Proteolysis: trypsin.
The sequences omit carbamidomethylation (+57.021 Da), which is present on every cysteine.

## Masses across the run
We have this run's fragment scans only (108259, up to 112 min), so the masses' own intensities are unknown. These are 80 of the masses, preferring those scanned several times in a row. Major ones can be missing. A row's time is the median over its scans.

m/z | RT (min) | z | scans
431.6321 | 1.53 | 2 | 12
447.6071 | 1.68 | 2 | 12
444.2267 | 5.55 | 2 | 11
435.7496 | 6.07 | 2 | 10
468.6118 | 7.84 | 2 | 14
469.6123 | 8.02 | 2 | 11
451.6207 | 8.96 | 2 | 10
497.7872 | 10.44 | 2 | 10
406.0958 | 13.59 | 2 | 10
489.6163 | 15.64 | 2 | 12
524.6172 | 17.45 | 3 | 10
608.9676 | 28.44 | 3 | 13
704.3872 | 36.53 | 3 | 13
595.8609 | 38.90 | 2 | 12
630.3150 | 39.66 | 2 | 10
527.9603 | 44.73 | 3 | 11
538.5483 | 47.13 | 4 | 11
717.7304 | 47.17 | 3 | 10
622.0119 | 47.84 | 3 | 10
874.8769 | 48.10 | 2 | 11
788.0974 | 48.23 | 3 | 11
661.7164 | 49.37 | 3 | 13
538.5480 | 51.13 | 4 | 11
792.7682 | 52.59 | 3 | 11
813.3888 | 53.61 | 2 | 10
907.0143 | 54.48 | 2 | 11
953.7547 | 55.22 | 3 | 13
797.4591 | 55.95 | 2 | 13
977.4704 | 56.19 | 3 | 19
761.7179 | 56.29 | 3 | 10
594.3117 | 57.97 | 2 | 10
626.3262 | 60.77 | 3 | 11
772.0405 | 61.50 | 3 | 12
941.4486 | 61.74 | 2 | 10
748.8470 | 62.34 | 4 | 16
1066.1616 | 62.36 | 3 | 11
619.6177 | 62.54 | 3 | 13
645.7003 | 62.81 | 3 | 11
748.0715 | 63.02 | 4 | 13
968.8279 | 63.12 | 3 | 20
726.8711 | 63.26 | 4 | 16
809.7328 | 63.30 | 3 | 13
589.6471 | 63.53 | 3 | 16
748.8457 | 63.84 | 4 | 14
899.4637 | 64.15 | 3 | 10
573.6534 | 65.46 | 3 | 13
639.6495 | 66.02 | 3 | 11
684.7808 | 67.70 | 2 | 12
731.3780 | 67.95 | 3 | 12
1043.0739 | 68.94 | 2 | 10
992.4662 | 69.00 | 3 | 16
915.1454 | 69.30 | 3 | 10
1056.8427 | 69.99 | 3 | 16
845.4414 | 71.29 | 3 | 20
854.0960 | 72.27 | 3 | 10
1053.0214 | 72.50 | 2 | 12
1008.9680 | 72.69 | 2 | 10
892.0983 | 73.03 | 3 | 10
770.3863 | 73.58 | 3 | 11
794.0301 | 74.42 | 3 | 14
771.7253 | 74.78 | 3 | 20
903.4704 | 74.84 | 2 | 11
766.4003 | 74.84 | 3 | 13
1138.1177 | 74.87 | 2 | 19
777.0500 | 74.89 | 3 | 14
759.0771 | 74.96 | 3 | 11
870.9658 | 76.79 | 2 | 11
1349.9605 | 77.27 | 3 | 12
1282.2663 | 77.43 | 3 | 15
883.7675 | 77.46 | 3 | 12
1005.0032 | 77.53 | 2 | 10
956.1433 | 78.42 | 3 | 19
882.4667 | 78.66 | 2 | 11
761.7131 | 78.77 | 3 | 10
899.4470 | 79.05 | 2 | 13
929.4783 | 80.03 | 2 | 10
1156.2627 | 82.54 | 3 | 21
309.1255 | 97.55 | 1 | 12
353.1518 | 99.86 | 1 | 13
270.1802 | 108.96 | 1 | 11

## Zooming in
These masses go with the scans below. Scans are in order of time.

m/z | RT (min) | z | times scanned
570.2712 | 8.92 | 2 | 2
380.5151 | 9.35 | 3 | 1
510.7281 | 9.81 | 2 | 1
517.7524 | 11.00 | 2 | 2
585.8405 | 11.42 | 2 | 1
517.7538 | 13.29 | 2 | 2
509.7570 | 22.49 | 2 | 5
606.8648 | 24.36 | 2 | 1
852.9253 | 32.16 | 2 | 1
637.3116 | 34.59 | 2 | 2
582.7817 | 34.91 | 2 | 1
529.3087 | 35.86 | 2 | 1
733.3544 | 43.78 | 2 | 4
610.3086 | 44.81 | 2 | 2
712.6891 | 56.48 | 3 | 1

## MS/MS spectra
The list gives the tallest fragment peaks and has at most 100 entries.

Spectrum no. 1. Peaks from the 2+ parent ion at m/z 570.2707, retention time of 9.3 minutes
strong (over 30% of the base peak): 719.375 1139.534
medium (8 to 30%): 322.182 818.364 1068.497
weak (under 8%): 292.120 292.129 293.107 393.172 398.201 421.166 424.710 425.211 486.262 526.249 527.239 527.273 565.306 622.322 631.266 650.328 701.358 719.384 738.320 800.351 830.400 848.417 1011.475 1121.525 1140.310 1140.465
Best match: AGYEPGKDFR
P(correct): 99%
Close rivals: none in contention
Annotated peaks: y2 = 322.182, y4 = 565.306, y5 = 622.322, y6 = 719.384, y7 = 848.417, y7^2 = 424.710, y8 = 1011.475, y9 = 1068.497, b3 = 292.129, b4 = 421.166, b8 = 818.364, y6-H2O = 701.358, y7-H2O = 830.400, b8-H2O = 800.351, a4 = 393.172, parent = 1139.534, PGKD internal = 398.201

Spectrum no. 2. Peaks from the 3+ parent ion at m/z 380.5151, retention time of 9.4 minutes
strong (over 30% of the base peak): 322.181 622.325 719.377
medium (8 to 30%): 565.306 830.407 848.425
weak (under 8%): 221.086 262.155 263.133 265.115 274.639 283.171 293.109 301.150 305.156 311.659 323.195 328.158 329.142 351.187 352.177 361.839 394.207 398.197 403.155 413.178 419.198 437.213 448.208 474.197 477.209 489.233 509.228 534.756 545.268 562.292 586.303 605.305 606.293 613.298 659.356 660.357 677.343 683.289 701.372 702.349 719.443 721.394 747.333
Same neutral mass as scan 1, at another charge and at about the same time. Recurring here: that scan's y2, y4, y5, y6 and y7.
Best match: AGYEPGKDFR
P(correct): 99%
Close rivals: none in contention
Annotated peaks: y2 = 322.181, y3 = 437.213, y4 = 565.306, y5 = 622.325, y6 = 719.377, y7 = 848.425, y9^2 = 534.756, b7^2 = 352.177, y2-NH3 = 305.156, y3-H2O = 419.198, y4-NH3^2 = 274.639, y5-NH3 = 605.305, y6-H2O = 701.372, y6-NH3 = 702.349, y6-H2O^2 = 351.187, y7-H2O = 830.407, b4-H2O = 403.155, YE-CO internal = 265.115, YE internal = 293.109, GKD internal = 301.150, PGKDF internal = 545.268

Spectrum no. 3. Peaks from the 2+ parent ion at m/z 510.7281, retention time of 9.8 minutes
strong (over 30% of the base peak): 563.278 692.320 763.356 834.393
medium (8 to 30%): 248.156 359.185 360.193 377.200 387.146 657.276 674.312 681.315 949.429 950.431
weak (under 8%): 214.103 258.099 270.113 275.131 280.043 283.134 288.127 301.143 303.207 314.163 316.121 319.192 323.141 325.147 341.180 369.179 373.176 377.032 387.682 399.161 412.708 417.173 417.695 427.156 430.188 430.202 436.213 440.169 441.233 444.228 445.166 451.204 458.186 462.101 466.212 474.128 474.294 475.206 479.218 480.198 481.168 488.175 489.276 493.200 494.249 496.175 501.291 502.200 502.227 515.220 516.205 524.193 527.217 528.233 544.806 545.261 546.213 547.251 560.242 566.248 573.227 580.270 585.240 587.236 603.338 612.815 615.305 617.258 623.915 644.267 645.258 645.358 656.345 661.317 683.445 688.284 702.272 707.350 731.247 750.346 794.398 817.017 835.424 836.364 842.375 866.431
Best match: ADAAEWETK
P(correct): 99%
Close rivals: none in contention
Annotated peaks: y2 = 248.156, y3 = 377.200, y4 = 563.278, y5 = 692.320, y6 = 763.356, y7 = 834.393, b5 = 458.186, b6 = 644.267, y5-H2O = 674.312, y6-H2O^2 = 373.176, y8-H2O^2 = 466.212, a5 = 430.188, DAAE internal = 387.146, WET-H2O internal = 399.161, WET internal = 417.173, EWE-H2O internal = 427.156, EWE internal = 445.166, AEWE internal = 516.205, EWET internal = 546.213

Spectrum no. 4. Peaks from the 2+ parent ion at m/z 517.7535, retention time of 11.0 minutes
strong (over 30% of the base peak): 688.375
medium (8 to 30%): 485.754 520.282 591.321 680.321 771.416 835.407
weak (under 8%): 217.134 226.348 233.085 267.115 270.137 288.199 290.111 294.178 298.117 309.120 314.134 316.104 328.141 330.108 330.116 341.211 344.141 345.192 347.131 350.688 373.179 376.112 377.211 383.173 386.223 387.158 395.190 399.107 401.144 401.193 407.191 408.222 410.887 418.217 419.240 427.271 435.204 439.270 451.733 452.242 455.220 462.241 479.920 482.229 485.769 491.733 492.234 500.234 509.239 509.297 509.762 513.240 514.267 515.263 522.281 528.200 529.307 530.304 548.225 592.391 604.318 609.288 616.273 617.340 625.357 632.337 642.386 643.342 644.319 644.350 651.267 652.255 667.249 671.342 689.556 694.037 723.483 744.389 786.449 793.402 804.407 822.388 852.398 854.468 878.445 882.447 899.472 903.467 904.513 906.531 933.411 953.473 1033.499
Best match: AQM[+15.9949]PATMIR
P(correct): 99%
Close rivals: none in contention
Annotated peaks: y2 = 288.199, y3 = 419.240, y4 = 520.282, y5 = 591.321, y6 = 688.375, y7 = 835.407, y7^2 = 418.217, y8^2 = 482.229, b3 = 347.131, b6 = 616.273, y6-NH3 = 671.342, y7-CH4SO = 771.416, y8-CH4SO = 899.472, b3-NH3 = 330.108, parent-CH4SO^2 = 485.754, parent-NH3^2 = 509.239, PATMI internal = 514.267

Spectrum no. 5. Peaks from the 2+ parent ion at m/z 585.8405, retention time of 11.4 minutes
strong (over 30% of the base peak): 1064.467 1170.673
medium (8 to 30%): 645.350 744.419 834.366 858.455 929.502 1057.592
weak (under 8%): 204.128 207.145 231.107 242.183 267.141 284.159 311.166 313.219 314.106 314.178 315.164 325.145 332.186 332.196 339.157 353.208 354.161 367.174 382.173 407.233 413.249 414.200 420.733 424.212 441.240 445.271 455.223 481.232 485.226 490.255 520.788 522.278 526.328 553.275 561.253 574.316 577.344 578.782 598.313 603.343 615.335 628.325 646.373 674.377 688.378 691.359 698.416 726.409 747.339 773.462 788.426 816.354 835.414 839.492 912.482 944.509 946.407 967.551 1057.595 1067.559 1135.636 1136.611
Best match: IKANVAELQGK
P(correct): 99%
Close rivals: none in contention
Annotated peaks: y3 = 332.196, y4 = 445.271, y5 = 574.316, y6 = 645.350, y7 = 744.419, y8 = 858.455, y9 = 929.502, y10 = 1057.595, b2 = 242.183, b3 = 313.219, b5 = 526.328, b7 = 726.409, b8 = 839.492, b9 = 967.551, y3-NH3 = 315.164, y6-NH3 = 628.325, y6-H2O^2 = 314.178, y8-H2O^2 = 420.733, y9-NH3 = 912.482, y10-NH3^2 = 520.788, a7 = 698.416, parent = 1170.673, KANV internal = 413.249

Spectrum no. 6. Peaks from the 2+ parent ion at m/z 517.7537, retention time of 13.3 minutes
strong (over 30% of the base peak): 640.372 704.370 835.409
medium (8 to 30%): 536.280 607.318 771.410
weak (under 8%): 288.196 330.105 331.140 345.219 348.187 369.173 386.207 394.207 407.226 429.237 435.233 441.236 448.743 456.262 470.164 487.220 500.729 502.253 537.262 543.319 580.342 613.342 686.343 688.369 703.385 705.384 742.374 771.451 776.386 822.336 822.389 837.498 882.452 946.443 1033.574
Best match: AQMPATM[+15.9949]IR
P(correct): 99%
Close rivals: none in contention
Annotated peaks: y3 = 435.233, y4 = 536.280, y5 = 607.318, y6 = 704.370, y7 = 835.409, b3 = 331.140, y5-CH4SO = 543.319, y6-CH4SO = 640.372, y7-CH4SO = 771.410, y8-NH3 = 946.443

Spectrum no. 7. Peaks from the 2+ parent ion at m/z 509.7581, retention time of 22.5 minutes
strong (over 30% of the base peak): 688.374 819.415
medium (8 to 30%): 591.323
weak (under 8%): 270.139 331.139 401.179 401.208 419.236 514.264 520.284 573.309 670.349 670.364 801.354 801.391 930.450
Compared with scan 4, this peptide measures about 15.99 Da lighter. The peaks in common include that scan's y3, y4, y5 and y6. Moved by the same mass: that scan's b3 to 331.139, y7 to 819.415.
Best match: AQMPATMIR
P(correct): 99%
Close rivals: none in contention
Annotated peaks: y3 = 419.236, y4 = 520.284, y5 = 591.323, y6 = 688.374, y7 = 819.415, b3 = 331.139, y5-H2O = 573.309, y6-H2O = 670.364, y7-H2O^2 = 401.208, y8-NH3 = 930.450, PAT internal = 270.139, MPAT internal = 401.179, PATMI internal = 514.264

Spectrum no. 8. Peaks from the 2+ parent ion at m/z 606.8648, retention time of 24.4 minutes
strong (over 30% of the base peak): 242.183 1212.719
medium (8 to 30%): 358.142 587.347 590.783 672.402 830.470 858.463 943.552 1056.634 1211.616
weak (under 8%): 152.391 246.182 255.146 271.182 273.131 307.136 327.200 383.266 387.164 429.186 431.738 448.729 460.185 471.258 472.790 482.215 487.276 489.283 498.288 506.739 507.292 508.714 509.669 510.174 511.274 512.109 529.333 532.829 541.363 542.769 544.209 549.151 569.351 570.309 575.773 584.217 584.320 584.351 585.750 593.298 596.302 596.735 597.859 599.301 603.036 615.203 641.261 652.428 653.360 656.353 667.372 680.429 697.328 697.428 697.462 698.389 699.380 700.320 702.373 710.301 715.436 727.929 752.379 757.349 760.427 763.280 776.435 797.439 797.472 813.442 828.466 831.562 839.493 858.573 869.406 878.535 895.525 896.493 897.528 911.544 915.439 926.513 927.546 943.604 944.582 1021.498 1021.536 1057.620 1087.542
Best match: no reliable match

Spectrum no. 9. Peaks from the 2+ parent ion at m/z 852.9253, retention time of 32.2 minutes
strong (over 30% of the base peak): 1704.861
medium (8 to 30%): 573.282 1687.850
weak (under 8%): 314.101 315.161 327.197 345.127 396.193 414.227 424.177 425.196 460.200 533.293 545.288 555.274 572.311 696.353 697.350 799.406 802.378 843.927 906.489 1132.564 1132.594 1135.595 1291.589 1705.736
Best match: ESDKLPEPIYTPSTK
P(correct): 90%
Close rivals: none in contention
Annotated peaks: y5 = 533.293, y6 = 696.353, y8 = 906.489, y10 = 1132.594, b4 = 460.200, b5 = 573.282, y4-H2O = 414.227, b3-H2O = 314.101, b5-H2O = 555.274, a5 = 545.288, parent-H2O^2 = 843.927, parent = 1704.861

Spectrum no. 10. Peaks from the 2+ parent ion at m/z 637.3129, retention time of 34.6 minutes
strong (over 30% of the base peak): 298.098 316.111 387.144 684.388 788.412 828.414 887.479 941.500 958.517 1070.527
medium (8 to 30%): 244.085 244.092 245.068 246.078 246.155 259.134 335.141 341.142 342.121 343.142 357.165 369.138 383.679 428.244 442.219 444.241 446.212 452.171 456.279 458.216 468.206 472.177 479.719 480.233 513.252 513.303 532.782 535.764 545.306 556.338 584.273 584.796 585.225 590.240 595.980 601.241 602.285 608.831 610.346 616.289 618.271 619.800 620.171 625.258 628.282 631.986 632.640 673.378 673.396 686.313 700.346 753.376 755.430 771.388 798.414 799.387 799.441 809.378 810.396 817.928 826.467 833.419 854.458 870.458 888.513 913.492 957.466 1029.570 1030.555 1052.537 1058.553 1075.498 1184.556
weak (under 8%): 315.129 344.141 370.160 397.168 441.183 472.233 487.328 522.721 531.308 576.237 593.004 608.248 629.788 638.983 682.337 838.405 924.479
Best match: EDAAVDKVIENA
P(correct): 99%
Close rivals: none in contention
Annotated peaks: y6 = 673.396, y7 = 788.412, y8 = 887.479, y8^2 = 444.241, y9 = 958.517, y10 = 1029.570, b3 = 316.111, b4 = 387.144, b6 = 601.241, b8 = 828.414, b9 = 941.500, b10 = 1070.527, b10^2 = 535.764, b11 = 1184.556, y3-H2O = 315.129, y7-NH3 = 771.388, y8-NH3 = 870.458, b3-H2O = 298.098, b4-H2O = 369.138, b5-H2O = 468.206, b8-H2O = 810.396, b9-NH3 = 924.479, b10-H2O = 1052.537, b11-NH3^2 = 584.273, a9 = 913.492, EN internal = 244.092, DKVI internal = 456.279

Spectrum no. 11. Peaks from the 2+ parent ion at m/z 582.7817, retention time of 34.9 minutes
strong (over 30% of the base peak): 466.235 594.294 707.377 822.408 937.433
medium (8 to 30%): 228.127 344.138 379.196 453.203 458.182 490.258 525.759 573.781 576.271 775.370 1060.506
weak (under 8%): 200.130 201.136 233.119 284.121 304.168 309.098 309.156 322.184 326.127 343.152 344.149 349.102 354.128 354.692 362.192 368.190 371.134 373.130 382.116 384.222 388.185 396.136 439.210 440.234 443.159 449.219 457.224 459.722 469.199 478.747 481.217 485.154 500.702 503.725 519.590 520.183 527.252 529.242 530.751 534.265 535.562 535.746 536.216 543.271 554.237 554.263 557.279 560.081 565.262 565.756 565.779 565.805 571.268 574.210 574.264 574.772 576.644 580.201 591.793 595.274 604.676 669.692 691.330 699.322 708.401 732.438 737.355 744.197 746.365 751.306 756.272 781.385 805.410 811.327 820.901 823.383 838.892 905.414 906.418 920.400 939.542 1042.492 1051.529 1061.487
Best match: NLDDLQSGFR
P(correct): 99%
Close rivals: none in contention
Annotated peaks: y2 = 322.184, y4 = 466.235, y5 = 594.294, y6 = 707.377, y7 = 822.408, y8 = 937.433, y9^2 = 525.759, b3 = 343.152, b4 = 458.182, b5 = 571.268, b6 = 699.322, y8-NH3 = 920.400, b3-NH3 = 326.127, b5-NH3 = 554.237, a5 = 543.271, parent-H2O^2 = 573.781, parent-NH3^2 = 574.264, LDDL internal = 457.224

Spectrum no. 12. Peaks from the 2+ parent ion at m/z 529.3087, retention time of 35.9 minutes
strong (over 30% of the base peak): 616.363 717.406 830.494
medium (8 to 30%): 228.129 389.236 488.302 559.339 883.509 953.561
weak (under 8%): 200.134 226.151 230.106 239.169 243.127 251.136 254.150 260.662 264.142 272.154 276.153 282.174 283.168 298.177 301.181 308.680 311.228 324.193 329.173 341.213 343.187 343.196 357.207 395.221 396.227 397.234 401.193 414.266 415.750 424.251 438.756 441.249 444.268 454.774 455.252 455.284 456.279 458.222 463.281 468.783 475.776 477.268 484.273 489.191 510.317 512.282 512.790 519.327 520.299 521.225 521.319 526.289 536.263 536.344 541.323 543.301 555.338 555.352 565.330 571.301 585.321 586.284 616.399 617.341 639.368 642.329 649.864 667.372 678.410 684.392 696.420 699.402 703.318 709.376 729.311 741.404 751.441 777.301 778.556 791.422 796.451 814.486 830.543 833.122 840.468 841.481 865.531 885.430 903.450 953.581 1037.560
Best match: NIITGAVLEK
P(correct): 99%
Close rivals: none in contention
Annotated peaks: y2 = 276.153, y3 = 389.236, y4 = 488.302, y5 = 559.339, y6 = 616.363, y6^2 = 308.680, y7 = 717.406, y8 = 830.494, y8^2 = 415.750, b2 = 228.129, b3 = 341.213, y5-H2O = 541.323, y7-H2O = 699.402, y9-H2O^2 = 463.281, b3-NH3 = 324.193, b4-H2O = 424.251, a2 = 200.134, parent-H2O^2 = 520.299, ITGA internal = 343.196

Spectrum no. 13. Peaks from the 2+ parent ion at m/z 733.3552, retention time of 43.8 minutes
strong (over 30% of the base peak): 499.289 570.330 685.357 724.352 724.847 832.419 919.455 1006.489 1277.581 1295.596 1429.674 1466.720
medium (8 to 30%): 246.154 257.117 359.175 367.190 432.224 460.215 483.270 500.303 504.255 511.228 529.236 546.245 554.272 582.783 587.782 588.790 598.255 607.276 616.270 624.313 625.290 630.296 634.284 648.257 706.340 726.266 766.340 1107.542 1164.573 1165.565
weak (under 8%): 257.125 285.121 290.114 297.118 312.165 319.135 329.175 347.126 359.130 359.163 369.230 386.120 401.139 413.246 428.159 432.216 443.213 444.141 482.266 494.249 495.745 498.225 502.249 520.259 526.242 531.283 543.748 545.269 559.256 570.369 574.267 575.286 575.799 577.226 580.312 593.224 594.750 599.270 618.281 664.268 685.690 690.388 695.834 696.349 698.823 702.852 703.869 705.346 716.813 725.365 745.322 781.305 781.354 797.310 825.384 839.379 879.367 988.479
Best match: GIMGTSSFDAPGVAR
P(correct): 99%
Close rivals: none in contention
Annotated peaks: y2 = 246.154, y5 = 499.289, y6 = 570.330, y7 = 685.357, y8 = 832.419, y9 = 919.455, y10 = 1006.489, y11 = 1107.542, y11^2 = 554.272, y12 = 1164.573, y12^2 = 582.783, y13 = 1295.596, b4 = 359.175, b5 = 460.215, b7 = 634.284, b8 = 781.354, y5-NH3 = 482.266, y10-H2O = 988.479, y11-H2O^2 = 545.269, y12-NH3^2 = 574.267, y13-H2O = 1277.581, y14-H2O^2 = 695.834, b6-H2O = 529.236, b7-H2O = 616.270, a5 = 432.224, parent-H2O^2 = 724.352, parent-NH3^2 = 724.847, MGT internal = 290.114

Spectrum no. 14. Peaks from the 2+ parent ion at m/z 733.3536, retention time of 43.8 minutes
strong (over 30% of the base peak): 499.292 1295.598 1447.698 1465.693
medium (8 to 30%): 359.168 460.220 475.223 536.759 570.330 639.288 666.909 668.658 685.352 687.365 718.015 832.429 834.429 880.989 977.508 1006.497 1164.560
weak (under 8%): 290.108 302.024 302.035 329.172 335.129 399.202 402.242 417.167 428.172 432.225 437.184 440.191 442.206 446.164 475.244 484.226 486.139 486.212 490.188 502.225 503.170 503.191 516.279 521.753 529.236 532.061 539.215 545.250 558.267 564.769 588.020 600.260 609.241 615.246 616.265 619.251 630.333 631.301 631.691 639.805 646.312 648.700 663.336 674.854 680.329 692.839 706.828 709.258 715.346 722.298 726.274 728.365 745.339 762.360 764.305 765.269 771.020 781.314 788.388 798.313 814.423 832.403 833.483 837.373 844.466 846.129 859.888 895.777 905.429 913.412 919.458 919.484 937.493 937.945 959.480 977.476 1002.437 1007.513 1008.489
Same precursor as scan 13 and at about the same time. The peaks in common include scan 13's y5, y6, y7, y8, y9, y10, y12 and y13.
Best match: GIMGTSSFDAPGVAR
P(correct): 99%
Close rivals: none in contention
Annotated peaks: y4 = 402.242, y5 = 499.292, y6 = 570.330, y7 = 685.352, y8 = 832.429, y9 = 919.458, y10 = 1006.497, y12 = 1164.560, y13 = 1295.598, b4 = 359.168, b5 = 460.220, y8-H2O = 814.423, y13-H2O^2 = 639.288, y13-NH3^2 = 639.805, b5-H2O = 442.206, b6-H2O = 529.236, b7-H2O = 616.265, a5 = 432.225, parent = 1465.693

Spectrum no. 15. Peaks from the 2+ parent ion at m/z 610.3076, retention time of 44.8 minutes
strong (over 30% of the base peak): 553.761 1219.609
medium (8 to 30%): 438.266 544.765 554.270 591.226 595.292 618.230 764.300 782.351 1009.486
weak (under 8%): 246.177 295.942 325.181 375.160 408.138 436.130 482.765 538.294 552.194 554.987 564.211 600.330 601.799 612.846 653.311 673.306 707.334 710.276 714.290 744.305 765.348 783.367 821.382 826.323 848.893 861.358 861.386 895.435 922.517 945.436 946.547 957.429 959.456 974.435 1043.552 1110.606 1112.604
Best match: LPNLEDYEVK
P(correct): 99%
Close rivals: none in contention
Annotated peaks: y2 = 246.177, y4 = 538.294, y5 = 653.311, y6 = 782.351, y7 = 895.435, y8 = 1009.486, y9^2 = 553.761, b3 = 325.181, b4 = 438.266, b8 = 974.435, y9-H2O^2 = 544.765, b8-NH3 = 957.429, parent-NH3^2 = 601.799, parent = 1219.609, EDY internal = 408.138

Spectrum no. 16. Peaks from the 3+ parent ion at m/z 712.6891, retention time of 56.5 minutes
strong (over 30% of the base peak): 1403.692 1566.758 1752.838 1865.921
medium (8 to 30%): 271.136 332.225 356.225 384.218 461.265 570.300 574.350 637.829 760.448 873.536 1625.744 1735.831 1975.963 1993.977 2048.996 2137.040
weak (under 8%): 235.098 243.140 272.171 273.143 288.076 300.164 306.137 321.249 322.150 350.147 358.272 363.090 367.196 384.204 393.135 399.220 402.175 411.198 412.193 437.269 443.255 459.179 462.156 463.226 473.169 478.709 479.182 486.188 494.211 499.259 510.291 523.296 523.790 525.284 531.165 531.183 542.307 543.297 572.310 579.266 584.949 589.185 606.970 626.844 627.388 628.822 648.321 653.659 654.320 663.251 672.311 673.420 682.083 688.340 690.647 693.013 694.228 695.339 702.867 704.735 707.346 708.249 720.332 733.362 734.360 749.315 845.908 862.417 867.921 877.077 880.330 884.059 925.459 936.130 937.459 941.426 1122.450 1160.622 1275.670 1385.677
Best match: AAQIWYENDGDLSVLEGKK
P(correct): 99%
Close rivals: none in contention
Annotated peaks: y3 = 332.225, y4 = 461.265, y5 = 574.350, y6 = 673.420, y7 = 760.448, y8 = 873.536, y8^2 = 437.269, y10^2 = 523.296, y11 = 1160.622, y12^2 = 637.829, y13 = 1403.692, y14 = 1566.758, y15 = 1752.838, y16 = 1865.921, y17 = 1993.977, b3 = 271.136, b4 = 384.218, b5 = 570.300, b6 = 733.362, b7 = 862.417, y4-H2O = 443.255, y12-H2O^2 = 628.822, y13-H2O = 1385.677, y15-NH3 = 1735.831, y15-H2O^2 = 867.921, y17-H2O = 1975.963, b4-NH3 = 367.196, a3 = 243.140, a4 = 356.225, a5 = 542.307, WY internal = 350.147, VLEG internal = 399.220

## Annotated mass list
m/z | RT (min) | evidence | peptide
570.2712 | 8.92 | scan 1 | AGYEPGKDFR
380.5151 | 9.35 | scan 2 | AGYEPGKDFR
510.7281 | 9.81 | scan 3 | ADAAEWETK
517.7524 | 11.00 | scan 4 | AQM[+15.9949]PATMIR
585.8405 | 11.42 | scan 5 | IKANVAELQGK
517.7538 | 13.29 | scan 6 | AQMPATM[+15.9949]IR
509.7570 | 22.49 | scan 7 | AQMPATMIR
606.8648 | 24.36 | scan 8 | not assigned
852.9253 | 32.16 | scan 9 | ESDKLPEPIYTPSTK
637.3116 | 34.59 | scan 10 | EDAAVDKVIENA
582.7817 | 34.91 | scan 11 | NLDDLQSGFR
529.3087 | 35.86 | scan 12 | NIITGAVLEK
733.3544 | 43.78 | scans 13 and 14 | GIMGTSSFDAPGVAR
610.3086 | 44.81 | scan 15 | LPNLEDYEVK
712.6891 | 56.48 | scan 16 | AAQIWYENDGDLSVLEGKK